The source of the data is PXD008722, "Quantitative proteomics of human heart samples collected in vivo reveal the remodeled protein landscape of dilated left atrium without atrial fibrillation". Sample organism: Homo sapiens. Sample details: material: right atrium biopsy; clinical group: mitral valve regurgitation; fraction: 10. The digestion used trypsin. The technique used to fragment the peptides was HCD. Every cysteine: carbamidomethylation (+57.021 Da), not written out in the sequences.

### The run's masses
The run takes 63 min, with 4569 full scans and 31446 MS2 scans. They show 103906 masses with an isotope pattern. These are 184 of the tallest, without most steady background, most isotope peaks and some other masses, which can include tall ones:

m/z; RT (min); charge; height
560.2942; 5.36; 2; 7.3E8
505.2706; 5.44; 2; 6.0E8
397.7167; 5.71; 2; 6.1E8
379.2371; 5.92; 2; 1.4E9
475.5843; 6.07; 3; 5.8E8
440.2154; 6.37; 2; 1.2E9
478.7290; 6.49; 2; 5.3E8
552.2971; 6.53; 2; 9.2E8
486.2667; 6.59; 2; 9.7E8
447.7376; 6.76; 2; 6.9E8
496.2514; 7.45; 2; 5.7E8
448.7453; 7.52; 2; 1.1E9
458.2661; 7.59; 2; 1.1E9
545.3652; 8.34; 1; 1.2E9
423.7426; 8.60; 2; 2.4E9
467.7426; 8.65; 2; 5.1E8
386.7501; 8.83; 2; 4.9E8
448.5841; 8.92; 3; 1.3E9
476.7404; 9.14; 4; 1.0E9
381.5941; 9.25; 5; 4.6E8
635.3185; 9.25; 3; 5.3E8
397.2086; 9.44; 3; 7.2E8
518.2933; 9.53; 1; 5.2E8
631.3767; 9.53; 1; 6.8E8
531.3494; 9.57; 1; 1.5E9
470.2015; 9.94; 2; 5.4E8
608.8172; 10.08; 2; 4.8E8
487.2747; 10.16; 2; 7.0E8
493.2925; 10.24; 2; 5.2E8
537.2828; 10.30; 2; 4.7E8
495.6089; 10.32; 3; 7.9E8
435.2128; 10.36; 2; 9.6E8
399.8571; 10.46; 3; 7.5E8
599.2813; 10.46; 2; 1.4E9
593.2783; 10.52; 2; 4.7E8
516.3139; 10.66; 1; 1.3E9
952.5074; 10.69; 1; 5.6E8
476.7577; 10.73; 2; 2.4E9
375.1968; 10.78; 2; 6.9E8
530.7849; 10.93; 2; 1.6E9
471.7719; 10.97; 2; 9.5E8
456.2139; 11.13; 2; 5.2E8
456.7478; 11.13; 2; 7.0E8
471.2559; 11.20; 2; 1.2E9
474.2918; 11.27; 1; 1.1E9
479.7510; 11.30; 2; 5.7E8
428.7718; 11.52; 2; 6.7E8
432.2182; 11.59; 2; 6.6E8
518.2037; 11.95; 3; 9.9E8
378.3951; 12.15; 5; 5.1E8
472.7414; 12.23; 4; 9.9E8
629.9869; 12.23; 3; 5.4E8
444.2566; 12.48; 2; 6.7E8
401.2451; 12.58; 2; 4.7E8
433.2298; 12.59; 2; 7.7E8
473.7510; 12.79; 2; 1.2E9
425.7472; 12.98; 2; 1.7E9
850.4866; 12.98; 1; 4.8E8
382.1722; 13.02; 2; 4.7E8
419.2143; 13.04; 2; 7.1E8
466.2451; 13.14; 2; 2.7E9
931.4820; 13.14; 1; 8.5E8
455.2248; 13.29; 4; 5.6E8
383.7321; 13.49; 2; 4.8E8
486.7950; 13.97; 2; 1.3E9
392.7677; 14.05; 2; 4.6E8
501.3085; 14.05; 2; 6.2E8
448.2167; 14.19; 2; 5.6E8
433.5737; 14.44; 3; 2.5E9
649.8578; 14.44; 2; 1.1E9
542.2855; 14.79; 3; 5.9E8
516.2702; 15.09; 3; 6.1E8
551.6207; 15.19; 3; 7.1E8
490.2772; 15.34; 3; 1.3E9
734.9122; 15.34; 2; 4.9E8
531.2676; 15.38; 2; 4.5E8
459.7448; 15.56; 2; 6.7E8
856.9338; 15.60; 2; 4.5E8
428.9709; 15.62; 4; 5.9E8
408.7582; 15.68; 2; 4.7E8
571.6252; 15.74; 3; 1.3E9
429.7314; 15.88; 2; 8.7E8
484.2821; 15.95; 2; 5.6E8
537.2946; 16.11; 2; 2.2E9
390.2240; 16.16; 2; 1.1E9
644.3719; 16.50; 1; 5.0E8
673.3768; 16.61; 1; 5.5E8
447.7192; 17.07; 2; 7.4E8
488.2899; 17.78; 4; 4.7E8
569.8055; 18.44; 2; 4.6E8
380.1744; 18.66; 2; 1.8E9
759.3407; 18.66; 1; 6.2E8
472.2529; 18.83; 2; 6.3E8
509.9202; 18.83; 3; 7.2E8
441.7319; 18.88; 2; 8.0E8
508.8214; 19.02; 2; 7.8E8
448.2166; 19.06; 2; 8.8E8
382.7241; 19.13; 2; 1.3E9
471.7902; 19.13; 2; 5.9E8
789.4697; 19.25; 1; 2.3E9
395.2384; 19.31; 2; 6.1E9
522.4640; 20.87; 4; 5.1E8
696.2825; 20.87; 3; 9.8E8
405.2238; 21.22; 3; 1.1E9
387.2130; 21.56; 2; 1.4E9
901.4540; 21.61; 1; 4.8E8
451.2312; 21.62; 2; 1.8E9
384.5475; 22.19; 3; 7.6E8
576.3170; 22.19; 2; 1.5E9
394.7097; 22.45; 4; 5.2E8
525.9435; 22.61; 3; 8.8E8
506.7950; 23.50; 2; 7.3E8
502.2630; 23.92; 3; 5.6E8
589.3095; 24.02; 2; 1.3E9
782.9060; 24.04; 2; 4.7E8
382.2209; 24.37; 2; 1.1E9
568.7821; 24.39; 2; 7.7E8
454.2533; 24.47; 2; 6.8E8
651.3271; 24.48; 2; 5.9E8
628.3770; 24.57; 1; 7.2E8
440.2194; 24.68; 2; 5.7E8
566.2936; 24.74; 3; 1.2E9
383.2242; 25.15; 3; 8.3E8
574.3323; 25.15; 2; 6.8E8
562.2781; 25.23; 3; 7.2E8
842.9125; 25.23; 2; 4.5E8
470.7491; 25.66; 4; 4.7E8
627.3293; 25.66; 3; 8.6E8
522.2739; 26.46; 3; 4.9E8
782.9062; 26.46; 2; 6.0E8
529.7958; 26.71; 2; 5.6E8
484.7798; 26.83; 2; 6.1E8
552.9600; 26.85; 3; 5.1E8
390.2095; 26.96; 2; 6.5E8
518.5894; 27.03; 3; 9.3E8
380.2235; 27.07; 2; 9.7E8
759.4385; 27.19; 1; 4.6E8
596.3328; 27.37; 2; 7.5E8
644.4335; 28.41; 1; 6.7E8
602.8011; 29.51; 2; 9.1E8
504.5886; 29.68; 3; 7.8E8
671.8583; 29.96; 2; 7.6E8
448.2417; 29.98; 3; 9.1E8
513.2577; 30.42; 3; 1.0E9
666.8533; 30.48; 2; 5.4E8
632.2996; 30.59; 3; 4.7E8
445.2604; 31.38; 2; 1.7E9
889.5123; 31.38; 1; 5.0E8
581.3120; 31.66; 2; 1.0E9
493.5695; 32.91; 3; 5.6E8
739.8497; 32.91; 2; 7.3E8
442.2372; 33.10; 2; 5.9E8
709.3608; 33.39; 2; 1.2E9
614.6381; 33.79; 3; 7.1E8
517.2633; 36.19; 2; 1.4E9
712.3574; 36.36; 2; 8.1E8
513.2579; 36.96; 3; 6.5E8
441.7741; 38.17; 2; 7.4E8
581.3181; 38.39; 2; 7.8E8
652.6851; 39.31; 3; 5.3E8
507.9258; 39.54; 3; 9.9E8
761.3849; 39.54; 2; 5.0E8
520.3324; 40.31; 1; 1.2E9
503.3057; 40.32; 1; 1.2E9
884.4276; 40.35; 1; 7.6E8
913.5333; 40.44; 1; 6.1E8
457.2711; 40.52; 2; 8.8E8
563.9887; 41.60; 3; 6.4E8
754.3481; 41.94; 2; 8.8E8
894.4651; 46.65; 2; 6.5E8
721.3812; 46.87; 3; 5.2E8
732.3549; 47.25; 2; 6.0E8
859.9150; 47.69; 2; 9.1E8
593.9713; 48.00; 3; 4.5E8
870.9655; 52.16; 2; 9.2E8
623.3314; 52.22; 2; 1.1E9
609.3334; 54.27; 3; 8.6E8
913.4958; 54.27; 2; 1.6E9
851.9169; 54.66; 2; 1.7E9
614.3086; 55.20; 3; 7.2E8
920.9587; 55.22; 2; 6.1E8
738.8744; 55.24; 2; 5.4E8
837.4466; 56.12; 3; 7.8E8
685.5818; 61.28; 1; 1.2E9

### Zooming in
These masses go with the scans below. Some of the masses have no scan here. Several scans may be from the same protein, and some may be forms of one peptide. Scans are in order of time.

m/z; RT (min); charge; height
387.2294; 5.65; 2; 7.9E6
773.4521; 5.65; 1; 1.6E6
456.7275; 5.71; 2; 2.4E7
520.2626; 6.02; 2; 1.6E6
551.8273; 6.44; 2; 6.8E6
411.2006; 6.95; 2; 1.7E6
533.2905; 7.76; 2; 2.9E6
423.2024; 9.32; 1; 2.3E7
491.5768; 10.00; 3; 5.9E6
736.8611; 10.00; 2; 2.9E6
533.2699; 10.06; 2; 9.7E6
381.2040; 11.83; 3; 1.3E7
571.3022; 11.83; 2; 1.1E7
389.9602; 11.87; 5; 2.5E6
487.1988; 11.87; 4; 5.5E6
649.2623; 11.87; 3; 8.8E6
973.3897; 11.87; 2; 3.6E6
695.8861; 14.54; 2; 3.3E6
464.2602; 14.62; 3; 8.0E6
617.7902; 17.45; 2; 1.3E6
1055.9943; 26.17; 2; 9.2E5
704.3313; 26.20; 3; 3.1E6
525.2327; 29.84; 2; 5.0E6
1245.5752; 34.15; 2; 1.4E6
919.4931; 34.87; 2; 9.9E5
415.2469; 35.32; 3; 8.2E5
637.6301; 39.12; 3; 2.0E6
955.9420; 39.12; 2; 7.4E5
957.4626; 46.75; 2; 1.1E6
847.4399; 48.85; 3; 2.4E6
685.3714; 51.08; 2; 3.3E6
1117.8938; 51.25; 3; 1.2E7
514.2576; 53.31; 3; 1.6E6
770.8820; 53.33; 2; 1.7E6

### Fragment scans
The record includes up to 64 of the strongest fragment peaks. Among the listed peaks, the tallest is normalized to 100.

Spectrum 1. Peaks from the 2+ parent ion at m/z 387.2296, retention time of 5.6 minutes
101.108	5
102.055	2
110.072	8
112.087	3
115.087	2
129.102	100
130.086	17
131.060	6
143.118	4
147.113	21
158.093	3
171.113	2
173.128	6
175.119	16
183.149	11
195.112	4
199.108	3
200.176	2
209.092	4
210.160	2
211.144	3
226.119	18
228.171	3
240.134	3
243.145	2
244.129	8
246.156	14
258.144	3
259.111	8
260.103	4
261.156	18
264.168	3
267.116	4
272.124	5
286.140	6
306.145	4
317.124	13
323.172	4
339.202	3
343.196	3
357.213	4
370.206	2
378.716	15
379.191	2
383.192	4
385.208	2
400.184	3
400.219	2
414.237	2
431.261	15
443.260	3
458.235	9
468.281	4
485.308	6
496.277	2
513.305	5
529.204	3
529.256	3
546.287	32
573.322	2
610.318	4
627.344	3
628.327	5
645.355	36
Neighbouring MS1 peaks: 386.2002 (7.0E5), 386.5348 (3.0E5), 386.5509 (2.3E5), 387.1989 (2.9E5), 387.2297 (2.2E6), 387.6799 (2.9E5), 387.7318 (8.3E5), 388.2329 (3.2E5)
Proposed sequence: KVDGLNK
Posterior probability: 99%
From: Filamin-A-interacting protein 1 (FILIP1, Q7Z7B0)
Fragment ions:
m/z 101.108: a1
m/z 129.102: y1-H2O
m/z 130.086: y1-NH3
m/z 143.118: int. GL-CO
m/z 147.113: y1
m/z 171.113: int. GL
m/z 200.176: a2
m/z 210.160: b2-H2O
m/z 211.144: b2-NH3
m/z 228.171: b2
m/z 243.145: y2-H2O
m/z 244.129: y2-NH3
m/z 261.156: y2
m/z 272.124: int. VDG
m/z 286.140: int. DGL
m/z 343.196: b3
m/z 357.213: y3-NH3
m/z 378.716: precursor-NH3^2+
m/z 383.192: b4-NH3
m/z 385.208: int. VDGL
m/z 400.184: int. DGLN
m/z 400.219: b4
m/z 414.237: y4-NH3
m/z 431.261: y4
m/z 485.308: a5
m/z 496.277: b5-NH3
m/z 513.305: b5
m/z 529.256: y5-NH3
m/z 546.287: y5
m/z 610.318: b6-NH3
m/z 627.344: b6
m/z 628.327: y6-NH3
m/z 645.355: y6

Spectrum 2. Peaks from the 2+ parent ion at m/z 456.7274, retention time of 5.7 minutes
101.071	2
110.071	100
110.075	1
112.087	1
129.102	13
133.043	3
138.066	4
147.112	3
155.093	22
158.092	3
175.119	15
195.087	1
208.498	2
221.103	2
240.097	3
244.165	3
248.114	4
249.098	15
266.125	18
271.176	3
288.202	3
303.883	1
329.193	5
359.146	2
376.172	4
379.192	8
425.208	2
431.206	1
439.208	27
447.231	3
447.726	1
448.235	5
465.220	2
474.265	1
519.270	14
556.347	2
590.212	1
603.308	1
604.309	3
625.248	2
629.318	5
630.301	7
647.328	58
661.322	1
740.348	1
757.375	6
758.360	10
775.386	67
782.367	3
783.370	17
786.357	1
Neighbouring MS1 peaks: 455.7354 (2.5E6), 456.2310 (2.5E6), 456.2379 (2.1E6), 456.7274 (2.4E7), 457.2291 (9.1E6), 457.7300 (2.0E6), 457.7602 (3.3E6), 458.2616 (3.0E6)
Proposed sequence: HQQACLR
Posterior probability: 99%
From: Pleckstrin homology domain-containing family A member 5 (PLEKHA5, Q9HAU0)
Fragment ions:
m/z 101.071: Imm-Q
m/z 110.071: Imm-H
m/z 112.087: Imm-R-NH3
m/z 133.043: Imm-C(cam)
m/z 158.092: y1-NH3
m/z 175.119: y1
m/z 248.114: b2-H2O
m/z 249.098: b2-NH3
m/z 266.125: b2
m/z 271.176: y2-NH3
m/z 288.202: y2
m/z 376.172: b3-H2O
m/z 431.206: y3-NH3
m/z 448.235: y3
m/z 465.220: b4
m/z 519.270: y4
m/z 625.248: b5
m/z 630.301: y5-NH3
m/z 647.328: y5
m/z 758.360: y6-NH3
m/z 775.386: y6

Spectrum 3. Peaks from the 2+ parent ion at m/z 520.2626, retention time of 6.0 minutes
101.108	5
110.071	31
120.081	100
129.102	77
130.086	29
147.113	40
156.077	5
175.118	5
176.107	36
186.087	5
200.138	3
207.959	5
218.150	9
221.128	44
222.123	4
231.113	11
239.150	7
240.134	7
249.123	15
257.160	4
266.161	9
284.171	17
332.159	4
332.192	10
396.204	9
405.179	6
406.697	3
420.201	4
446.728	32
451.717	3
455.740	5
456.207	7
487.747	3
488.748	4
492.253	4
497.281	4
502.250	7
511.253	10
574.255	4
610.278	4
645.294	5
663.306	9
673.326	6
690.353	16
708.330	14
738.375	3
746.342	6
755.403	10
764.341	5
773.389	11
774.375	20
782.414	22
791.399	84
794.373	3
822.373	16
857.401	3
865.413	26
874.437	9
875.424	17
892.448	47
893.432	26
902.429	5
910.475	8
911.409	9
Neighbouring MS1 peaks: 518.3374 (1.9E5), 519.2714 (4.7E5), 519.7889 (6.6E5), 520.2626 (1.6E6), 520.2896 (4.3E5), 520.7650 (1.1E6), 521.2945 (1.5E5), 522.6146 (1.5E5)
Proposed sequence: KHTYDTFK
Posterior probability: 98%
From: Interferon-related developmental regulator 1 (IFRD1, O00458)
Fragment ions:
m/z 101.108: a1
m/z 110.071: Imm-H
m/z 120.081: Imm-F
m/z 129.102: y1-H2O
m/z 130.086: y1-NH3
m/z 147.113: y1
m/z 266.161: b2
m/z 492.253: y4-H2O
m/z 511.253: precursor-H2O^2+
m/z 645.294: b5
m/z 673.326: y5
m/z 746.342: b6
m/z 774.375: y6
m/z 893.432: b7
m/z 911.409: y7
Likely interfering peptide: KQGLDNVHK [z=2] - b2 257.160, y2 284.171, y4 497.281, b7 755.403, y7 782.414, y8 910.475

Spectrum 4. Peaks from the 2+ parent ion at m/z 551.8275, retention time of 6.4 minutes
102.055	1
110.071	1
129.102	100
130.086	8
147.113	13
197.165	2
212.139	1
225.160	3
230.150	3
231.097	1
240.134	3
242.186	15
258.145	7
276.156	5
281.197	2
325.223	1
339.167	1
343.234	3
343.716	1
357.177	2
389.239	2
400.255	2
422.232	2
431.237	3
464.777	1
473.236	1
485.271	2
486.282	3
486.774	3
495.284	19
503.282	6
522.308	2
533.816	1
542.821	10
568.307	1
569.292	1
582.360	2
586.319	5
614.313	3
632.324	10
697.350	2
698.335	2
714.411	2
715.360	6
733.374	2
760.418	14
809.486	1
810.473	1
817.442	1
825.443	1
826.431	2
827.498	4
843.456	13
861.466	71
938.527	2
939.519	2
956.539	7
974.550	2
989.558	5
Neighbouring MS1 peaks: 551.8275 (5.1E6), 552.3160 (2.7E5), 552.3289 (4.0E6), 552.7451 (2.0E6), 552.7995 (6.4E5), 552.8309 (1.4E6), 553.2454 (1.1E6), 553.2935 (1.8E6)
Proposed sequence: LKTKENLEK
Posterior probability: 99%
From: Caveolae-associated protein 1 (CAVIN1, Q6NZI2)
Fragment ions:
m/z 102.055: Imm-E
m/z 129.102: y1-H2O
m/z 130.086: y1-NH3
m/z 147.113: y1
m/z 212.139: int. KT-H2O
m/z 225.160: b2-NH3
m/z 230.150: int. KT
m/z 242.186: b2
m/z 258.145: y2-H2O
m/z 276.156: y2
m/z 325.223: b3-H2O
m/z 339.167: int. ENL-H2O
m/z 343.234: b3
m/z 357.177: int. ENL
m/z 389.239: y3
m/z 422.232: y7-H2O^2+
m/z 431.237: y7^2+
m/z 473.236: int. TKEN
m/z 485.271: y4-H2O
m/z 486.282: y8-H2O^2+
m/z 486.774: y8-NH3^2+
m/z 495.284: y8^2+
m/z 503.282: y4
m/z 542.821: precursor-H2O^2+
m/z 582.360: b5-H2O
m/z 614.313: y5-H2O
m/z 632.324: y5
m/z 714.411: b6
m/z 760.418: y6
m/z 809.486: b7-H2O
m/z 810.473: b7-NH3
m/z 827.498: b7
m/z 843.456: y7-H2O
m/z 861.466: y7
m/z 938.527: b8-H2O
m/z 939.519: b8-NH3
m/z 956.539: b8
m/z 989.558: y8

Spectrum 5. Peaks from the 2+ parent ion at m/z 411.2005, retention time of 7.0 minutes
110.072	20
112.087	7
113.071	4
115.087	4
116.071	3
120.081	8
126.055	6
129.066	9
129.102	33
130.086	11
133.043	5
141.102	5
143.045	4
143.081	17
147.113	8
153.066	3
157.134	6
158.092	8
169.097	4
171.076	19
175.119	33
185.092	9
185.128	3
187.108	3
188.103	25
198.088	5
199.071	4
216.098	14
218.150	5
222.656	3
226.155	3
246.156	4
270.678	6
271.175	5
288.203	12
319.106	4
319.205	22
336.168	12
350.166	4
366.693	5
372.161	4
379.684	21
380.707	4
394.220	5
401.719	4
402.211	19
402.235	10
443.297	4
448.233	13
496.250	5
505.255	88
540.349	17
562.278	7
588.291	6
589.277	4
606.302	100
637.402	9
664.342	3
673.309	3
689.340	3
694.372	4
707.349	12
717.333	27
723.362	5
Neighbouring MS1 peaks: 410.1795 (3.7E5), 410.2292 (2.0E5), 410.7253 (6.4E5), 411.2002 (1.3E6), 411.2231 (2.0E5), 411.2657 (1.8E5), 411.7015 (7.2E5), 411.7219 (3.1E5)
Proposed sequence: NTTGCLR
Posterior probability: 99%
From: Plakophilin-4 (PKP4, Q99569)
Fragment ions:
m/z 112.087: Imm-R-NH3
m/z 133.043: Imm-C(cam)
m/z 158.092: y1-NH3
m/z 175.119: y1
m/z 188.103: a2
m/z 198.088: b2-H2O
m/z 199.071: b2-NH3
m/z 216.098: b2
m/z 271.175: y2-NH3
m/z 288.203: y2
m/z 319.106: int. TGC
m/z 448.233: y3
m/z 505.255: y4
m/z 588.291: y5-H2O
m/z 589.277: y5-NH3
m/z 606.302: y5
m/z 689.340: y6-H2O
m/z 707.349: y6

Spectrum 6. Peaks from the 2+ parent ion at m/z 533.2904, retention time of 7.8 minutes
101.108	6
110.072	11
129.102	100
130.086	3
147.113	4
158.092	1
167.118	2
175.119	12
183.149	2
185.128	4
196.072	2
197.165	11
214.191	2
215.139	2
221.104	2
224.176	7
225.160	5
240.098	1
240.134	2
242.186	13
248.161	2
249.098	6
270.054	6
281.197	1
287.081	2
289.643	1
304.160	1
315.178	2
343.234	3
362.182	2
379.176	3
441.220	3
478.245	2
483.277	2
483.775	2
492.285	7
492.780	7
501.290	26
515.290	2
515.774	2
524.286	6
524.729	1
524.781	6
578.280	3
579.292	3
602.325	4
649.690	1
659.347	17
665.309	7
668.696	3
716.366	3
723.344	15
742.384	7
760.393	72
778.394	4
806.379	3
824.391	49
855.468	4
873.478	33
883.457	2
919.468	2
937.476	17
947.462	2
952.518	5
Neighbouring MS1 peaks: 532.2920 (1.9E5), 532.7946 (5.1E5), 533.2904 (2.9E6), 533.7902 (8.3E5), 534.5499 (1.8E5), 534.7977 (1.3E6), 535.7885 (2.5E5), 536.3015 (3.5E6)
Proposed sequence: KLTGSTVGM[Oxidation]R
Posterior probability: 99%
From: Diphosphomevalonate decarboxylase (MVD, P53602)
Fragment ions:
m/z 101.108: a1
m/z 158.092: y1-NH3
m/z 175.119: y1
m/z 214.191: a2
m/z 224.176: b2-H2O
m/z 225.160: b2-NH3
m/z 242.186: b2
m/z 315.178: y3-CH4SO
m/z 343.234: b3
m/z 379.176: y3
m/z 478.245: y4
m/z 501.290: precursor-CH4SO^2+
m/z 515.290: y5-CH4SO
m/z 524.286: precursor-H2O^2+
m/z 524.781: precursor-NH3^2+
m/z 579.292: y5
m/z 602.325: y6-CH4SO
m/z 659.347: y7-CH4SO
m/z 723.344: y7
m/z 760.393: y8-CH4SO
m/z 806.379: y8-H2O
m/z 824.391: y8
m/z 873.478: y9-CH4SO
m/z 919.468: y9-H2O
m/z 937.476: y9

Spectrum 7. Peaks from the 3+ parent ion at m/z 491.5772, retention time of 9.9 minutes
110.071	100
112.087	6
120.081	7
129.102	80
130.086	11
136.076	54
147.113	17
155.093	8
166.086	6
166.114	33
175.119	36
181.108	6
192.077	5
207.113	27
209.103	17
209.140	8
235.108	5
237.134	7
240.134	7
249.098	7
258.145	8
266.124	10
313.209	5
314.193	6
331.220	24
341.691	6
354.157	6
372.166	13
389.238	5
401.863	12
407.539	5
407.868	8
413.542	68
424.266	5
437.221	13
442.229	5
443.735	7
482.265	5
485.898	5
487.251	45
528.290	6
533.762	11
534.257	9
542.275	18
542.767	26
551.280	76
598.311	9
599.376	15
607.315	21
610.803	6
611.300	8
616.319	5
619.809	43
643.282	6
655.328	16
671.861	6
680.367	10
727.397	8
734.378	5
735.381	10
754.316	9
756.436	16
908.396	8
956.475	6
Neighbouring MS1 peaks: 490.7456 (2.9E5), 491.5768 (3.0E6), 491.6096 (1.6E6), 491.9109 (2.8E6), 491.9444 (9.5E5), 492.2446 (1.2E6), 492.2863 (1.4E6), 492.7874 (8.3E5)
Proposed sequence: YAHQSGFHVDRR
Posterior probability: 99%
From: Isoleucine--tRNA ligase, cytoplasmic (IARS1, P41252)
Fragment ions:
m/z 110.071: Imm-H
m/z 112.087: Imm-R-NH3
m/z 120.081: Imm-F
m/z 136.076: Imm-Y
m/z 166.114: y2^2+
m/z 175.119: y1
m/z 181.108: int. AH-CO
m/z 207.113: a2
m/z 209.103: int. AH
m/z 209.140: int. HV-CO
m/z 235.108: b2
m/z 237.134: int. HV
m/z 266.124: int. HQ
m/z 313.209: y2-H2O
m/z 314.193: y2-NH3
m/z 331.220: y2
m/z 341.691: y5^2+
m/z 354.157: b3-H2O
m/z 372.166: b3
m/z 413.542: y10^3+
m/z 437.221: y11^3+
m/z 443.735: y7^2+
m/z 485.898: precursor-NH3^3+
m/z 487.251: y8^2+
m/z 528.290: y4-NH3
m/z 542.275: y9-H2O^2+
m/z 542.767: y9-NH3^2+
m/z 551.280: y9^2+
m/z 610.803: y10-H2O^2+
m/z 611.300: y10-NH3^2+
m/z 619.809: y10^2+
m/z 655.328: y11^2+
m/z 956.475: y8-NH3

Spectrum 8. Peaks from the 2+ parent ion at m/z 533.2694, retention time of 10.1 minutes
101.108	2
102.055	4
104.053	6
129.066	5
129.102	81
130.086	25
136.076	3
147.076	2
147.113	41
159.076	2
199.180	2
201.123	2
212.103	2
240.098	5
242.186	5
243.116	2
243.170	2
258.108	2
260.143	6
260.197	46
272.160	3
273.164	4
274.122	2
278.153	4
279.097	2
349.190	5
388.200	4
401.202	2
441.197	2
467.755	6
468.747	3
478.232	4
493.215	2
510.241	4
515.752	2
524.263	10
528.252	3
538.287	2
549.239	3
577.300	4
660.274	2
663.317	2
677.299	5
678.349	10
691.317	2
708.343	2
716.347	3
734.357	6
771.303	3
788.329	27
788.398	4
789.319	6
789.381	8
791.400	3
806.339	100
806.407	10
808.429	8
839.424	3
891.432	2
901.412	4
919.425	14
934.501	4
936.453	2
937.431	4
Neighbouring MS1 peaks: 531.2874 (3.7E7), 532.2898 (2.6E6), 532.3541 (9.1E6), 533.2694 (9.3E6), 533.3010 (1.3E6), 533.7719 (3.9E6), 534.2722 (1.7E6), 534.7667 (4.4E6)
Proposed sequence: EQNRYDLK
Posterior probability: 99%
From: Gamma-adducin (ADD3, Q9UEY8)
Fragment ions:
m/z 101.108: Imm-K
m/z 102.055: a1
m/z 129.102: y1-H2O
m/z 130.086: y1-NH3
m/z 136.076: Imm-Y
m/z 147.113: y1
m/z 240.098: b2-H2O
m/z 242.186: y2-H2O
m/z 243.170: y2-NH3
m/z 258.108: b2
m/z 260.197: y2
m/z 279.097: int. YD
m/z 468.747: y7^2+
m/z 510.241: b4-H2O
m/z 524.263: precursor-H2O^2+
m/z 528.252: b4
m/z 538.287: y4
m/z 549.239: int. NRYD
m/z 663.317: a5
m/z 691.317: b5
m/z 788.329: b6-H2O
m/z 789.319: b6-NH3
m/z 791.400: y6-NH3
m/z 806.339: b6
m/z 808.429: y6
m/z 891.432: a7
m/z 901.412: b7-H2O
m/z 919.425: b7

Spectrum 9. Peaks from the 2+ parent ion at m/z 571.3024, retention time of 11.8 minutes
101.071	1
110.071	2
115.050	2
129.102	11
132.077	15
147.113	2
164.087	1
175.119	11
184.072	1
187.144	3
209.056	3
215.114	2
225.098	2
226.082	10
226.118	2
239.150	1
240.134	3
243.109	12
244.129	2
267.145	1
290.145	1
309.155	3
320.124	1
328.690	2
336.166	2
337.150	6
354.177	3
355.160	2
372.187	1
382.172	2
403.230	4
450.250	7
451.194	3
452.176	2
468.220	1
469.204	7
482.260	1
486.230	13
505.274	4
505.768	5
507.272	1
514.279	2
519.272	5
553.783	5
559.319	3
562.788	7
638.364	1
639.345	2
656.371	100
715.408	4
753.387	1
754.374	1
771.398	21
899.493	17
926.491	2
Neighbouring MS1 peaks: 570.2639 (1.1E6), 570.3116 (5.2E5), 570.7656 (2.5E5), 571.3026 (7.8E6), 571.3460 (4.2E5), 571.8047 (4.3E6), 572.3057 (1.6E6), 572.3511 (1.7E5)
Proposed sequence: NQKDPGVLDR
Posterior probability: 99%
From: Protein S100-A11 (S100A11, P31949)
Fragment ions:
m/z 101.071: Imm-Q
m/z 175.119: y1
m/z 215.114: a2
m/z 225.098: b2-H2O
m/z 226.082: b2-NH3
m/z 243.109: b2
m/z 244.129: int. KD
m/z 290.145: y2
m/z 328.690: y6^2+
m/z 354.177: b3-NH3
m/z 372.187: int. QKD
m/z 403.230: y3
m/z 450.250: y8^2+
m/z 468.220: b4-H2O
m/z 469.204: b4-NH3
m/z 482.260: int. PGVLD
m/z 486.230: b4
m/z 505.274: y9-H2O^2+
m/z 505.768: y9-NH3^2+
m/z 514.279: y9^2+
m/z 559.319: y5
m/z 562.788: precursor-NH3^2+
m/z 638.364: y6-H2O
m/z 639.345: y6-NH3
m/z 656.371: y6
m/z 753.387: y7-H2O
m/z 754.374: y7-NH3
m/z 771.398: y7
m/z 899.493: y8

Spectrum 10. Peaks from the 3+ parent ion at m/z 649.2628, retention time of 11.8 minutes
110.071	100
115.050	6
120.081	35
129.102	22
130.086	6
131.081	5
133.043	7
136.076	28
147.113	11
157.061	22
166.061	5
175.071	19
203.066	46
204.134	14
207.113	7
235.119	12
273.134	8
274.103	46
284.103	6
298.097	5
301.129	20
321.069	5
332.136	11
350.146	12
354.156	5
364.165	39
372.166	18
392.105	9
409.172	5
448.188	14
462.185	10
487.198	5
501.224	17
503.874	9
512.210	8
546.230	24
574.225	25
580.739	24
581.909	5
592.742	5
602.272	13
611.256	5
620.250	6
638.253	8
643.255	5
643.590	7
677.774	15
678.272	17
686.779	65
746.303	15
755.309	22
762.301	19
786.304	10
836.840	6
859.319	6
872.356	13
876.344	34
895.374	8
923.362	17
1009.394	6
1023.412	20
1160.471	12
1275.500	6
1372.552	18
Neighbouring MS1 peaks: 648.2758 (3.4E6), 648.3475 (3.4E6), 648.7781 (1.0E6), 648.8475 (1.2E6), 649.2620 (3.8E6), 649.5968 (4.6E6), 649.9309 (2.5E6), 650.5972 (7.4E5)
Proposed sequence: SDAYHPDHFNCTHCGK
Posterior probability: 99%
From: LIM and senescent cell antigen-like-containing domain protein 2 (LIMS2, Q7Z4I7)
Fragment ions:
m/z 110.071: Imm-H
m/z 120.081: Imm-F
m/z 129.102: y1-H2O
m/z 130.086: y1-NH3
m/z 133.043: Imm-C(cam)
m/z 136.076: Imm-Y
m/z 147.113: y1
m/z 175.071: a2
m/z 203.066: b2
m/z 204.134: y2
m/z 235.119: int. HP
m/z 273.134: int. YH-CO
m/z 274.103: b3
m/z 298.097: int. HC
m/z 301.129: int. YH
m/z 350.146: int. HPD
m/z 364.165: y3
m/z 372.166: int. AYH
m/z 462.185: b8^2+
m/z 501.224: y4
m/z 512.210: y8^2+
m/z 546.230: a5
m/z 574.225: b5
m/z 580.739: y9^2+
m/z 581.909: y14^3+
m/z 592.742: b10^2+
m/z 602.272: y5
m/z 611.256: int. PDHFN
m/z 620.250: y15^3+
m/z 638.253: y10^2+
m/z 643.255: precursor-H2O^3+
m/z 643.590: precursor-NH3^3+
m/z 677.774: y11-H2O^2+
m/z 678.272: y11-NH3^2+
m/z 686.779: y11^2+
m/z 746.303: y12-H2O^2+
m/z 755.309: y12^2+
m/z 762.301: y6
m/z 786.304: b7
m/z 836.840: y13^2+
m/z 859.319: y7-NH3
m/z 872.356: y14^2+
m/z 876.344: y7
m/z 895.374: a8
m/z 923.362: b8
m/z 1023.412: y8
m/z 1160.471: y9
m/z 1275.500: y10
m/z 1372.552: y11

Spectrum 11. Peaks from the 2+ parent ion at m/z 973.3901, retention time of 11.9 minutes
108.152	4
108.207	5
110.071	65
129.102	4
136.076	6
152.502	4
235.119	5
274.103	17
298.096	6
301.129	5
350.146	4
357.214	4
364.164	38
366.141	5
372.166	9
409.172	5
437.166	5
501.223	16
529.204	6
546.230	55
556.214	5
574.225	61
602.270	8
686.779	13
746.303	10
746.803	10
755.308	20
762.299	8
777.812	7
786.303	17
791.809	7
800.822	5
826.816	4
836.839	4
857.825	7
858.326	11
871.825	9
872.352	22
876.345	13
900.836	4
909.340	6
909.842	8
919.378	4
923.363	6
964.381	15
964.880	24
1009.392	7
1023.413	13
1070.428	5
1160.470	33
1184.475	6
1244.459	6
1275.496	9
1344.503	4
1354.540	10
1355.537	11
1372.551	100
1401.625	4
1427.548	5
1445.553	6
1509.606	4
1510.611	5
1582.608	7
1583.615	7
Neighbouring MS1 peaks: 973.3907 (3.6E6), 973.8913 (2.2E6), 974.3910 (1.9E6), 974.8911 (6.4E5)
Same neutral mass as scan 10, in a different charge state and at about the same time. The peaks in common include that scan's y8, y9, y10, y11, y11^2+, y12^2+, y13^2+ and y14^2+.
Proposed sequence: SDAYHPDHFNCTHCGK
Posterior probability: 99%
From: LIM and senescent cell antigen-like-containing domain protein 2 (LIMS2, Q7Z4I7)
Fragment ions:
m/z 110.071: Imm-H
m/z 129.102: y1-H2O
m/z 136.076: Imm-Y
m/z 235.119: int. HP
m/z 274.103: b3
m/z 298.096: int. HC
m/z 301.129: int. YH
m/z 350.146: int. HPD
m/z 364.164: y3
m/z 372.166: int. AYH
m/z 409.172: a4
m/z 437.166: b4
m/z 501.223: y4
m/z 546.230: a5
m/z 556.214: b5-H2O
m/z 574.225: b5
m/z 602.270: y5
m/z 686.779: y11^2+
m/z 746.303: y12-H2O^2+
m/z 746.803: y12-H2O^2+ 13C
m/z 755.308: y12^2+
m/z 762.299: y6
m/z 786.303: b7
m/z 791.809: b13^2+
m/z 836.839: y13^2+
m/z 858.326: y7-H2O
m/z 871.825: b14^2+
m/z 872.352: y14^2+
m/z 876.345: y7
m/z 923.363: b8
m/z 964.381: precursor-H2O^2+
m/z 964.880: precursor-NH3^2+
m/z 1023.413: y8
m/z 1070.428: b9
m/z 1160.470: y9
m/z 1184.475: b10
m/z 1275.496: y10
m/z 1344.503: b11
m/z 1354.540: y11-H2O
m/z 1355.537: y11-H2O 13C
m/z 1372.551: y11
m/z 1427.548: b12-H2O
m/z 1445.553: b12
m/z 1509.606: y12
m/z 1510.611: y12 13C
m/z 1582.608: b13
m/z 1583.615: b13 13C

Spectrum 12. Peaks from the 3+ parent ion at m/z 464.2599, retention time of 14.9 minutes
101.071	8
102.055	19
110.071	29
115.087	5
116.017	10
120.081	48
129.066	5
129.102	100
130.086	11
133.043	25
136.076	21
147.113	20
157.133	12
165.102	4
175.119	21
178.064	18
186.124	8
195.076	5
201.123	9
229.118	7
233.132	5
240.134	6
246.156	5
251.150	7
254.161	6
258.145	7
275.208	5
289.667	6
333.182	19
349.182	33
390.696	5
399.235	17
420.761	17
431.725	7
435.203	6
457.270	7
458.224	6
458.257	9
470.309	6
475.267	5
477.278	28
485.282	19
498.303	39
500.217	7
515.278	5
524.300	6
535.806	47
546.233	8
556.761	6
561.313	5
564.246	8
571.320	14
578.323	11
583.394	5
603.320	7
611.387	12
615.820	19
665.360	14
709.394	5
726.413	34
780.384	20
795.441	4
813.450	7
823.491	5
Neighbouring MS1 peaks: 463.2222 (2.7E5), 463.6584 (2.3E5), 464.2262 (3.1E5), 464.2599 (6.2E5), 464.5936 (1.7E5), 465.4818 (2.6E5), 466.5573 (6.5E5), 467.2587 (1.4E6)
Proposed sequence: RLEVLDSTKSSR
Posterior probability: 99%
From: Cytochrome b-c1 complex subunit Rieske, mitochondrial (UQCRFS1, P47985) (or a close relative)
Fragment ions:
m/z 102.055: Imm-E
m/z 175.119: y1
m/z 289.667: y5^2+
m/z 333.182: y6^2+
m/z 349.182: y3
m/z 390.696: y7^2+
m/z 399.235: b3
m/z 458.257: precursor-H2O^3+
m/z 470.309: a4
m/z 477.278: y4
m/z 498.303: b4
m/z 578.323: y5
m/z 583.394: a5
m/z 611.387: b5
m/z 665.360: y6
m/z 709.394: b6-NH3
m/z 726.413: b6
m/z 780.384: y7
m/z 795.441: b7-H2O
m/z 813.450: b7

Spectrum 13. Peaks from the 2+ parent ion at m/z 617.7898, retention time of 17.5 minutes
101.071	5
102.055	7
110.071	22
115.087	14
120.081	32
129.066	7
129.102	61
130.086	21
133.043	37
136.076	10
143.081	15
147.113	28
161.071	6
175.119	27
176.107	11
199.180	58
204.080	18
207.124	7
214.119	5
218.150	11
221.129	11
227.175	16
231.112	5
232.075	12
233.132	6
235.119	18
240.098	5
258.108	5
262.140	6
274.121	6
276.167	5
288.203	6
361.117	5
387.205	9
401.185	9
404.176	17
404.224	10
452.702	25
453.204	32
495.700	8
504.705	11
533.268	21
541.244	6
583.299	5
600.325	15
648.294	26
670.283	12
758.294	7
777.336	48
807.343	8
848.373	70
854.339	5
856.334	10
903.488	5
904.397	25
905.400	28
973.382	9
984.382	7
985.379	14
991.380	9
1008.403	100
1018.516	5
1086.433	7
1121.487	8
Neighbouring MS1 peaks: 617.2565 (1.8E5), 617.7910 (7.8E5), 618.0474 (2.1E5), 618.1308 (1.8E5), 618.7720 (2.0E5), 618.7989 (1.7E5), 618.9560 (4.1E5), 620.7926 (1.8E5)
Proposed sequence: LLCAEDEQTR
Posterior probability: 99%
From: Growth factor receptor-bound protein 10 (GRB10, Q13322)
Fragment ions:
m/z 101.071: Imm-Q
m/z 102.055: Imm-E
m/z 133.043: Imm-C(cam)
m/z 175.119: y1
m/z 199.180: a2
m/z 227.175: b2
m/z 276.167: y2
m/z 361.117: int. CAE
m/z 387.205: b3
m/z 404.224: y3
m/z 495.700: y8-H2O^2+
m/z 504.705: y8^2+
m/z 533.268: y4
m/z 648.294: y5
m/z 777.336: y6
m/z 848.373: y7
m/z 991.380: y8-NH3
m/z 1008.403: y8
m/z 1121.487: y9

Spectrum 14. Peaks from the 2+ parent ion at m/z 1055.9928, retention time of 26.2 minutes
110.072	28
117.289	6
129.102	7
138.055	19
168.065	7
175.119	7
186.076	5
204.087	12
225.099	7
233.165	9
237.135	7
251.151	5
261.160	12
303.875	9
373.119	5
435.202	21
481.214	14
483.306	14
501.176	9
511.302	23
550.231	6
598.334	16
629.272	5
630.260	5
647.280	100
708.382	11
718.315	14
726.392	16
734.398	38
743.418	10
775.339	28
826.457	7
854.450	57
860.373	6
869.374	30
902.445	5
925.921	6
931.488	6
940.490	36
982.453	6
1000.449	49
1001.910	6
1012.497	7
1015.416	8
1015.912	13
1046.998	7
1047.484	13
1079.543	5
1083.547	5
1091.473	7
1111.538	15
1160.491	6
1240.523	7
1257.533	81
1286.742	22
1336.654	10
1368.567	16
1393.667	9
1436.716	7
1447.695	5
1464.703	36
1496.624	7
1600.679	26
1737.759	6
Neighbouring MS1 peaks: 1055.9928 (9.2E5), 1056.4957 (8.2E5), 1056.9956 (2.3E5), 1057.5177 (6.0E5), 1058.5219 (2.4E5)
Proposed sequence: FLIHSQQPCPQGAPDCQK
Posterior probability: 99%
From: Multimerin-2 (MMRN2, Q9H8L6)
Fragment ions:
m/z 110.072: Imm-H
m/z 129.102: y1-H2O
m/z 225.099: int. HS
m/z 233.165: a2
m/z 251.151: int. IH
m/z 261.160: b2
m/z 373.119: int. PDC
m/z 435.202: y3
m/z 481.214: int. HSQQ
m/z 483.306: a4
m/z 501.176: int. PDCQ
m/z 511.302: b4
m/z 550.231: y4
m/z 598.334: b5
m/z 629.272: y11^2+
m/z 630.260: y5-NH3
m/z 647.280: y5
m/z 708.382: b6-H2O
m/z 718.315: y6
m/z 726.392: b6
m/z 775.339: y7
m/z 826.457: a7
m/z 854.450: b7
m/z 860.373: y15-H2O^2+
m/z 869.374: y15^2+
m/z 925.921: y16^2+
m/z 982.453: y17^2+
m/z 1000.449: y9
m/z 1047.484: precursor-NH3^2+
m/z 1111.538: b9
m/z 1257.533: y11
m/z 1336.654: b11
m/z 1368.567: y12-NH3
m/z 1393.667: b12
m/z 1436.716: a13
m/z 1464.703: b13
m/z 1496.624: y13-NH3
m/z 1600.679: y14

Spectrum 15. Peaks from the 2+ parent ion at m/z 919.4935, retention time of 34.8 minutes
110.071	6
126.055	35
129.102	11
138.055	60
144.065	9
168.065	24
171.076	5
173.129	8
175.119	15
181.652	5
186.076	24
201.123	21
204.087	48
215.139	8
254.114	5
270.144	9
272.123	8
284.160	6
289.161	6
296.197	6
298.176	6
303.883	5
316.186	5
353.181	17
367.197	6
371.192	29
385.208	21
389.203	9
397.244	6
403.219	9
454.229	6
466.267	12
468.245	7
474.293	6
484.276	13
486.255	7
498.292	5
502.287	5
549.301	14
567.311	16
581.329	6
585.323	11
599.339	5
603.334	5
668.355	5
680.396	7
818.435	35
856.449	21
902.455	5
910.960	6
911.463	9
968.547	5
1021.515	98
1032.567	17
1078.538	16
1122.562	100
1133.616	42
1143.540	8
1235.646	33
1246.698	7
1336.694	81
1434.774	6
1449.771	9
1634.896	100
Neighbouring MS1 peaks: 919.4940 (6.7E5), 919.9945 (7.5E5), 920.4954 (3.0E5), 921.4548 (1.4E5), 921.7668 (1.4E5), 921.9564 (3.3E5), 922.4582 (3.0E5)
Proposed sequence: VTSTITITPVTTSSAR and O-linked sugar of composition HexNAc1 (+203.079 Da), position not fixed by the fragments
Posterior probability: 90%
From: Filamin-A-interacting protein 1 (FILIP1, Q7Z7B0)
Fragment ions:
m/z 138.055: ox HexNAc fragment
m/z 144.065: ox HexNAc fragment
m/z 168.065: ox HexNAc-2H2O
m/z 173.129: a2
m/z 175.119: y1
m/z 186.076: ox HexNAc-H2O
m/z 201.123: b2
m/z 204.087: ox HexNAc
m/z 215.139: int. TI
m/z 270.144: b3-H2O
m/z 298.176: int. TPV
m/z 316.186: int. TIT
m/z 371.192: b4-H2O
m/z 389.203: b4
m/z 403.219: int. TSTI
m/z 474.293: a5
m/z 484.276: b5-H2O
m/z 486.255: int. PVTTS
m/z 502.287: b5
m/z 567.311: y11^2+
m/z 585.323: b6-H2O
m/z 603.334: b6
m/z 818.435: y8
m/z 902.455: y9-NH3
m/z 1032.567: y10
m/z 1133.616: y11
m/z 1246.698: y12
m/z 1434.774: y14
m/z 1634.896: Y0

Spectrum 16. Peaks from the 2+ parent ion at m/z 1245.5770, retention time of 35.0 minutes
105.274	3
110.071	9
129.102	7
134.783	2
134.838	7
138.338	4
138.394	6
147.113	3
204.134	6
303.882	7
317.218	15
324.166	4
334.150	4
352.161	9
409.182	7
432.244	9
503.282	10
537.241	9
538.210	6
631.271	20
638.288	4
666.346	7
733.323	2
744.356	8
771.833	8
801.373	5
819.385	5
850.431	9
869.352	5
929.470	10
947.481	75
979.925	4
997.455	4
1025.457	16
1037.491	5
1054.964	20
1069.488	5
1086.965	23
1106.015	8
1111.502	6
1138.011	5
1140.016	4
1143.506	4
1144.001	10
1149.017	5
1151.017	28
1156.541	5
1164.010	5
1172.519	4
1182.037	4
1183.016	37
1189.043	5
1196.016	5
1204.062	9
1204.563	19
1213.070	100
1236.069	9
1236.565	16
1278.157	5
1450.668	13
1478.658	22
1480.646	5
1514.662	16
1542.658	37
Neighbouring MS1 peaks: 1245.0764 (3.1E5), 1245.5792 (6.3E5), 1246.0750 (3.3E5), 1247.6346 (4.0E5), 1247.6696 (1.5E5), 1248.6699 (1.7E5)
Proposed sequence: no reliable match

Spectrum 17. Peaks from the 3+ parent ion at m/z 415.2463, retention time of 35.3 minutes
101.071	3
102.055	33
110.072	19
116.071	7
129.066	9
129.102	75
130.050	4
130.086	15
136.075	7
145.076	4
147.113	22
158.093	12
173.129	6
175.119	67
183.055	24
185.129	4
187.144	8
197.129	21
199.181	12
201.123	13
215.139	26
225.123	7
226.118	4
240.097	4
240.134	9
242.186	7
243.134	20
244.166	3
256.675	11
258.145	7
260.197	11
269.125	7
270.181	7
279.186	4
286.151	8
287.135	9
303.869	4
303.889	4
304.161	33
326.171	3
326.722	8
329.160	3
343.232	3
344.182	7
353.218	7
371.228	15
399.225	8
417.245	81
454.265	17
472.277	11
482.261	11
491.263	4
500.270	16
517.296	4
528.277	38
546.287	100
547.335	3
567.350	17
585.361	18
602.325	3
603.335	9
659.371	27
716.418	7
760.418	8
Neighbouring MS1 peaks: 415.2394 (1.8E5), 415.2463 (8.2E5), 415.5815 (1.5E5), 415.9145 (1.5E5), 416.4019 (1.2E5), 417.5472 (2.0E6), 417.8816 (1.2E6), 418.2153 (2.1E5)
Proposed sequence: IKELTLEIER
Posterior probability: 99%
From: Filamin-A-interacting protein 1 (FILIP1, Q7Z7B0)
Fragment ions:
m/z 102.055: Imm-E
m/z 158.093: y1-NH3
m/z 175.119: y1
m/z 187.144: int. LT-CO
m/z 197.129: int. LT-H2O
m/z 215.139: int. LT
m/z 225.123: int. EL-H2O
m/z 240.134: int. KE-H2O
m/z 242.186: b2
m/z 243.134: int. EL
m/z 258.145: int. KE
m/z 286.151: y2-H2O
m/z 287.135: y2-NH3
m/z 304.161: y2
m/z 326.171: int. ELT-H2O
m/z 343.232: a3
m/z 344.182: int. ELT
m/z 353.218: b3-H2O
m/z 371.228: b3
m/z 417.245: y3
m/z 472.277: int. KELT
m/z 528.277: y4-H2O
m/z 546.287: y4
m/z 567.350: b5-H2O
m/z 585.361: b5
m/z 659.371: y5
m/z 760.418: y6

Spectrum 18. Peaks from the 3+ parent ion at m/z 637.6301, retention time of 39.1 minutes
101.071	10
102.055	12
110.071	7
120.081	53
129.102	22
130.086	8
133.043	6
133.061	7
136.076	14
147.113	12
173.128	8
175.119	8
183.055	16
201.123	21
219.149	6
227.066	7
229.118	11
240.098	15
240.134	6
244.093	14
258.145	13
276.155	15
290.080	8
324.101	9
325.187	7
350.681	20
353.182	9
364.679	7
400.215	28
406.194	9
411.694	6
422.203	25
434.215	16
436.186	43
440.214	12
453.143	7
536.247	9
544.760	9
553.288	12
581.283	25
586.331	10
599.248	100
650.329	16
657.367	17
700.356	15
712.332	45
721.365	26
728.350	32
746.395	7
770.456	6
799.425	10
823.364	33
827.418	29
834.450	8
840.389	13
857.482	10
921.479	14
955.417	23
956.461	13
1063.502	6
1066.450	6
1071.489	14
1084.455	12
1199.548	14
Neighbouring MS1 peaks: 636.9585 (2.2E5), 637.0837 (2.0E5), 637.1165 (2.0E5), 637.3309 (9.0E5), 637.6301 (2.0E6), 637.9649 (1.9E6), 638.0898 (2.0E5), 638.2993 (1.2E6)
Proposed sequence: [Gln->pyro-Glu]-QKGHFFVEDQIYCEK
Posterior probability: 99%
From: PDZ and LIM domain protein 1 (PDLIM1, O00151)
Fragment ions:
m/z 101.071: Imm-Q
m/z 102.055: Imm-E
m/z 110.071: Imm-H
m/z 120.081: Imm-F
m/z 129.102: y1-H2O
m/z 130.086: y1-NH3
m/z 133.043: Imm-C(cam)
m/z 136.076: Imm-Y
m/z 147.113: y1
m/z 201.123: int. VE-CO
m/z 229.118: int. VE
m/z 240.134: b2
m/z 244.093: int. DQ
m/z 258.145: y2-H2O
m/z 276.155: y2
m/z 290.080: int. CE
m/z 324.101: int. YC
m/z 364.679: b6^2+
m/z 411.694: y6-H2O^2+
m/z 434.215: b4
m/z 436.186: y3
m/z 453.143: int. YCE
m/z 536.247: b9^2+
m/z 553.288: a5
m/z 581.283: b5
m/z 599.248: y4
m/z 700.356: a6
m/z 712.332: y5
m/z 728.350: b6
m/z 799.425: a7
m/z 823.364: y6-NH3
m/z 827.418: b7
m/z 840.389: y6
m/z 955.417: y7
m/z 956.461: b8
m/z 1066.450: y8-H2O
m/z 1071.489: b9
m/z 1084.455: y8
m/z 1199.548: b10

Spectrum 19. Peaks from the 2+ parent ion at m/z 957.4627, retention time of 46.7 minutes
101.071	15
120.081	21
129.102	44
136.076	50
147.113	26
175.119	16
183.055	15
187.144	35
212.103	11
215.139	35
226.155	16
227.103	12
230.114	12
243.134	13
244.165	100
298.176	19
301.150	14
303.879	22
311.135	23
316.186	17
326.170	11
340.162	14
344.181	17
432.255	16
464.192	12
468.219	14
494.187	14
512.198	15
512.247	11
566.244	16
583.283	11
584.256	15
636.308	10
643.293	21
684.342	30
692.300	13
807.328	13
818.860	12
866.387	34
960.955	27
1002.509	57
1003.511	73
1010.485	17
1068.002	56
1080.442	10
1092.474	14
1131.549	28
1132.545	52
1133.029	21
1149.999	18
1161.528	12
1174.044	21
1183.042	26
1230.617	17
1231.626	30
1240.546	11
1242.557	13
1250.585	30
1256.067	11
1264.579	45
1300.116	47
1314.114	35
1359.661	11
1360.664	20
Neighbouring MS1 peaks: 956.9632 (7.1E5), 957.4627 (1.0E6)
Proposed sequence: unknown

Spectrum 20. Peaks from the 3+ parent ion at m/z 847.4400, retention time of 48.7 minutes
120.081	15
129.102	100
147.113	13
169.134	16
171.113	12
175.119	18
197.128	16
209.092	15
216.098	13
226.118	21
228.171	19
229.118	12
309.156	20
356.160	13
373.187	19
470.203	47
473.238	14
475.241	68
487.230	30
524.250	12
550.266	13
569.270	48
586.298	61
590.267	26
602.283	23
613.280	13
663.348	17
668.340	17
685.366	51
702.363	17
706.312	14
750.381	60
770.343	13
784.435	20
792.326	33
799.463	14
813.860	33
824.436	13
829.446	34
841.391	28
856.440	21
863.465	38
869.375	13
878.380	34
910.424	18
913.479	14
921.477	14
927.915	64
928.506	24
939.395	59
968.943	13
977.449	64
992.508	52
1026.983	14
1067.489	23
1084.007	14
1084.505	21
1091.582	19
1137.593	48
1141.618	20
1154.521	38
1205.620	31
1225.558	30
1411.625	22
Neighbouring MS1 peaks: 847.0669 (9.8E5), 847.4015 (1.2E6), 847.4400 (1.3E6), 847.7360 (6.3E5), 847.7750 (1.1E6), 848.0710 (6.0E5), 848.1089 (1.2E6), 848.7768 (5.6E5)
Proposed sequence: VKPVFEEPPNPTNVEISLQQM[Oxidation]K
Posterior probability: 99%
From: Tropomodulin-2 (TMOD2, Q9NZR1)
Fragment ions:
m/z 120.081: Imm-F
m/z 129.102: y1-H2O
m/z 147.113: y1
m/z 228.171: b2
m/z 309.156: int. PPN
m/z 473.238: int. PVFE
m/z 524.250: int. PNPTN
m/z 550.266: y4
m/z 602.283: int. PVFEE
m/z 663.348: y5
m/z 702.363: y12^2+
m/z 750.381: y6
m/z 799.463: y7-CH4SO
m/z 824.436: y15-CH4SO^2+
m/z 829.446: b7
m/z 856.440: y15^2+
m/z 863.465: y7
m/z 928.506: y8-CH4SO
m/z 992.508: y8
m/z 1091.582: y9
m/z 1137.593: b10
m/z 1141.618: y10-CH4SO
m/z 1205.620: y10

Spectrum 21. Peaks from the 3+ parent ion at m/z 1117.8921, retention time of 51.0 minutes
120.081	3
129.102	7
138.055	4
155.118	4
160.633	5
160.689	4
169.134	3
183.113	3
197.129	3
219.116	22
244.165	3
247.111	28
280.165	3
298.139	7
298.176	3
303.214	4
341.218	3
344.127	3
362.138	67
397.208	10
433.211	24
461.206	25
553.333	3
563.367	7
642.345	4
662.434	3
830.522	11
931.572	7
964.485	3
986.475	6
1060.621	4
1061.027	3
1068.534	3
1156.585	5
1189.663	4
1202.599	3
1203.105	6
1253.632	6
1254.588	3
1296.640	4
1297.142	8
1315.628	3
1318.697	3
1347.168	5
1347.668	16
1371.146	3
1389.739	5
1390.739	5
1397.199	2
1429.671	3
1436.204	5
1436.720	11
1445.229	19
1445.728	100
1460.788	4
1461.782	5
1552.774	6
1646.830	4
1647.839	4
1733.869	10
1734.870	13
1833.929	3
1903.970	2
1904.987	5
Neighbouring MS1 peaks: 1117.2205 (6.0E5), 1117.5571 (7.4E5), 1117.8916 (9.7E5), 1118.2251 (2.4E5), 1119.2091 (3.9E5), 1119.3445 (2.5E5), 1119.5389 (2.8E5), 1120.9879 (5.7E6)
Proposed sequence: M[Oxidation]VDVPVTSTGVQTDAVSGEAAEEETPAVFIRK selected as M+2
Posterior probability: 90%
Not ruled out: M[Oxidation]VDVPVTSTGVQ[Deamidated]TDAVSGEAAEEETPAVFIRK selected as M+1, 5%
The extra dalton could be deamidation or an isotope peak.
From: Filamin-A-interacting protein 1 (FILIP1, Q7Z7B0)
Fragment ions under the best match:
m/z 120.081: Imm-F
m/z 129.102: y1-H2O
m/z 169.134: int. VP-CO
m/z 183.113: b2-CH4SO
m/z 197.129: int. VP
m/z 219.116: a2
m/z 247.111: b2
m/z 280.165: int. PVT-H2O
m/z 298.139: b3-CH4SO
m/z 298.176: int. PVT
m/z 303.214: y2
m/z 344.127: b3-H2O
m/z 362.138: b3
m/z 397.208: b4-CH4SO
m/z 433.211: a4
m/z 461.206: b4
m/z 563.367: y4
m/z 662.434: y5
m/z 830.522: y7
m/z 931.572: y8
m/z 1060.621: y9
m/z 1189.663: y10
m/z 1202.599: y23^2+
m/z 1203.105: y23^2+ 13C
m/z 1296.640: y25^2+
m/z 1297.142: y25^2+ 13C
m/z 1318.697: y11
m/z 1347.168: y26^2+
m/z 1347.668: y26^2+ 13C
m/z 1389.739: y12
m/z 1390.739: y12 13C
m/z 1436.720: y28-NH3^2+
m/z 1445.229: y28^2+
m/z 1445.728: y28^2+ 13C
m/z 1460.788: y13
m/z 1461.782: y13 13C
m/z 1552.774: b16-CH4SO
m/z 1646.830: y15
m/z 1647.839: y15 13C
m/z 1733.869: y16
m/z 1734.870: y16 13C
m/z 1903.970: y18
m/z 1904.987: y18 13C

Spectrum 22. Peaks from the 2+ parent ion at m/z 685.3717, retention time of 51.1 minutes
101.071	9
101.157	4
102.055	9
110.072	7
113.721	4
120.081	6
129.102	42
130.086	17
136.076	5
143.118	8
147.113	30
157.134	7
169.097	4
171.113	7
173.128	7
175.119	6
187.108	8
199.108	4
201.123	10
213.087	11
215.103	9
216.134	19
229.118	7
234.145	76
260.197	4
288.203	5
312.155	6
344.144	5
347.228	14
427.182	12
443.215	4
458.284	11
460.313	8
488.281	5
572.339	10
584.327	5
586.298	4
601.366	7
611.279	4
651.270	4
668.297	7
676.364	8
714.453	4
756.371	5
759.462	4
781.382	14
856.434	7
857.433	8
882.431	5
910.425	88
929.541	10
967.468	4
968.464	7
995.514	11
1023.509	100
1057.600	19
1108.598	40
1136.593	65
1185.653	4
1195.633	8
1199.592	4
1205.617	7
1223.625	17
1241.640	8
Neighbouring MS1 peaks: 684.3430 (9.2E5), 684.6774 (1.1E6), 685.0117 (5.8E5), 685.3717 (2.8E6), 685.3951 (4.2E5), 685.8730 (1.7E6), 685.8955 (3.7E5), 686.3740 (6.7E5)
Proposed sequence: [Gln->pyro-Glu]-QDLDRGLELISK
Posterior probability: 99%
From: Mitochondrial import receptor subunit TOM70 (TOMM70, O94826)
Fragment ions:
m/z 101.071: Imm-Q
m/z 102.055: Imm-E
m/z 129.102: y1-H2O
m/z 130.086: y1-NH3
m/z 143.118: int. GL-CO
m/z 147.113: y1
m/z 171.113: int. GL
m/z 173.128: int. IS-CO
m/z 201.123: int. IS
m/z 216.134: y2-H2O
m/z 229.118: int. DL
m/z 234.145: y2
m/z 312.155: a3
m/z 344.144: int. DLD
m/z 347.228: y3
m/z 458.284: y8^2+
m/z 460.313: y4
m/z 572.339: y10^2+
m/z 611.279: b5
m/z 651.270: b6-NH3
m/z 668.297: b6
m/z 676.364: precursor-H2O^2+
m/z 759.462: y7
m/z 781.382: b7
m/z 882.431: a8
m/z 910.425: b8
m/z 995.514: a9
m/z 1023.509: b9
m/z 1108.598: a10
m/z 1136.593: b10
m/z 1195.633: a11
m/z 1205.617: b11-H2O
m/z 1223.625: b11
Likely interfering peptide: ALQGASQIIAEIR [z=2] - y1 175.119, y2 288.203, y4 488.281, y5 601.366, y6 714.453, y8 929.541, y10 1057.600, y11 1185.653

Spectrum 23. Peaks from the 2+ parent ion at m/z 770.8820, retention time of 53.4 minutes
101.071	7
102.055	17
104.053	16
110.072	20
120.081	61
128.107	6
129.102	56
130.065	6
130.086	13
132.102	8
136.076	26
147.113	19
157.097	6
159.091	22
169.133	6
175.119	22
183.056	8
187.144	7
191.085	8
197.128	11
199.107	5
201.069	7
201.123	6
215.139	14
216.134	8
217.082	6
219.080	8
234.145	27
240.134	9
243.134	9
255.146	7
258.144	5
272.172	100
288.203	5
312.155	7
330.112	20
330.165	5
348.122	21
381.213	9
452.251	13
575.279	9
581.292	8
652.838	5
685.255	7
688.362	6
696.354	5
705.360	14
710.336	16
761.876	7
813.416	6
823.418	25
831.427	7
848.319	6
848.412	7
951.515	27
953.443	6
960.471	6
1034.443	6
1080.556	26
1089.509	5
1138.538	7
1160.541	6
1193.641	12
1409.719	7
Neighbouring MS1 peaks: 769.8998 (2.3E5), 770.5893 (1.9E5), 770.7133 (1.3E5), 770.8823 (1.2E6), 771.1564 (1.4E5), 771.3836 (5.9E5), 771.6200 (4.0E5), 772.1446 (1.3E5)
Proposed sequence: MSELEKLEEAFSK
Posterior probability: 99%
From: Filamin-A-interacting protein 1 (FILIP1, Q7Z7B0)
Fragment ions:
m/z 102.055: Imm-E
m/z 104.053: Imm-M
m/z 120.081: Imm-F
m/z 129.102: y1-H2O
m/z 130.086: y1-NH3
m/z 147.113: y1
m/z 191.085: a2
m/z 201.069: b2-H2O
m/z 215.139: int. EL-CO
m/z 216.134: y2-H2O
m/z 217.082: int. SE
m/z 219.080: b2
m/z 234.145: y2
m/z 240.134: int. EK-H2O
m/z 243.134: int. EL
m/z 258.144: int. EK
m/z 312.155: int. SEL-H2O
m/z 330.112: b3-H2O
m/z 330.165: int. SEL
m/z 348.122: b3
m/z 381.213: y3
m/z 452.251: y4
m/z 581.292: y5
m/z 652.838: y11-H2O^2+
m/z 696.354: y12-H2O^2+
m/z 705.360: y12^2+
m/z 710.336: y6
m/z 761.876: precursor-H2O^2+
m/z 813.416: b7-H2O
m/z 823.418: y7
m/z 831.427: b7
m/z 951.515: y8
m/z 960.471: b8
m/z 1080.556: y9
m/z 1089.509: b9
m/z 1160.541: b10
m/z 1193.641: y10
m/z 1409.719: y12

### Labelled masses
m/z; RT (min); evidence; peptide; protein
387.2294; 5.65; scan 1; KVDGLNK; FILIP1
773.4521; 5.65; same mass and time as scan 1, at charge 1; KVDGLNK; FILIP1
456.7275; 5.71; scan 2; HQQACLR; PLEKHA5
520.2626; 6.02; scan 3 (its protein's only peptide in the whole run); KHTYDTFK; IFRD1 (rests on one peptide)
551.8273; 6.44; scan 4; LKTKENLEK; CAVIN1
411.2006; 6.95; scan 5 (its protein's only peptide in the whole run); NTTGCLR; PKP4 (rests on one peptide)
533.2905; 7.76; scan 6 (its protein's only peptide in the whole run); KLTGSTVGM[Oxidation]R; MVD (rests on one peptide)
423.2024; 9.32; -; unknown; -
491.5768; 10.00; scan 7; YAHQSGFHVDRR; IARS1
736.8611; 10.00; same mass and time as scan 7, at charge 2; YAHQSGFHVDRR; IARS1
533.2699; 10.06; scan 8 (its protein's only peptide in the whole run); EQNRYDLK; ADD3 (rests on one peptide)
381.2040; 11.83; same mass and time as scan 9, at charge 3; NQKDPGVLDR; S100A11
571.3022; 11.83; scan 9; NQKDPGVLDR; S100A11
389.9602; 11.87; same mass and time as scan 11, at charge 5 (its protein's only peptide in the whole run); SDAYHPDHFNCTHCGK; LIMS2 (rests on one peptide)
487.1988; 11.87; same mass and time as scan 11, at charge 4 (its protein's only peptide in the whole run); SDAYHPDHFNCTHCGK; LIMS2 (rests on one peptide)
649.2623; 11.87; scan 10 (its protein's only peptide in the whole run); SDAYHPDHFNCTHCGK; LIMS2 (rests on one peptide)
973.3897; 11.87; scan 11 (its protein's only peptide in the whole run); SDAYHPDHFNCTHCGK; LIMS2 (rests on one peptide)
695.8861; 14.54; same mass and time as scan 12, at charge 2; RLEVLDSTKSSR; UQCRFS1 (or a close relative)
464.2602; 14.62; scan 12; RLEVLDSTKSSR; UQCRFS1 (or a close relative)
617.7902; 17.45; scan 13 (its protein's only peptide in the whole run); LLCAEDEQTR; GRB10 (rests on one peptide)
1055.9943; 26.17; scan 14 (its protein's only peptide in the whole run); FLIHSQQPCPQGAPDCQK; MMRN2 (rests on one peptide)
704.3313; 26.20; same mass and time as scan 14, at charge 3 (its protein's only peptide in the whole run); FLIHSQQPCPQGAPDCQK; MMRN2 (rests on one peptide)
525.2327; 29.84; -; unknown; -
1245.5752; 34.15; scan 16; unknown; -
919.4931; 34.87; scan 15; VTSTITITPVTTSSAR with O-linked sugar of composition HexNAc1 (+203.079 Da); the site is not settled; FILIP1
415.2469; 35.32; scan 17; IKELTLEIER; FILIP1
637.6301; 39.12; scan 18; [Gln->pyro-Glu]-QKGHFFVEDQIYCEK; PDLIM1
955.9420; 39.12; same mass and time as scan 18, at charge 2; [Gln->pyro-Glu]-QKGHFFVEDQIYCEK; PDLIM1
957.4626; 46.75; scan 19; unknown; -
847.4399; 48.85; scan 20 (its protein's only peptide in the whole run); VKPVFEEPPNPTNVEISLQQM[Oxidation]K; TMOD2 (rests on one peptide)
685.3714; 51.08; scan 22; [Gln->pyro-Glu]-QDLDRGLELISK; TOMM70
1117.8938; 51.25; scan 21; M[Oxidation]VDVPVTSTGVQTDAVSGEAAEEETPAVFIRK selected as M+2; FILIP1
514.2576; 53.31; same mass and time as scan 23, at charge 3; MSELEKLEEAFSK; FILIP1
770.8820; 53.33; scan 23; MSELEKLEEAFSK; FILIP1

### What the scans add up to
- Scans 1, 15, 17, 21 and 23: 5 peptides of Filamin-A-interacting protein 1 (FILIP1, Q7Z7B0). These scans cover residues 432-444, 525-531, 629-638, 795-826 and 1125-1140 of its 1213 residues.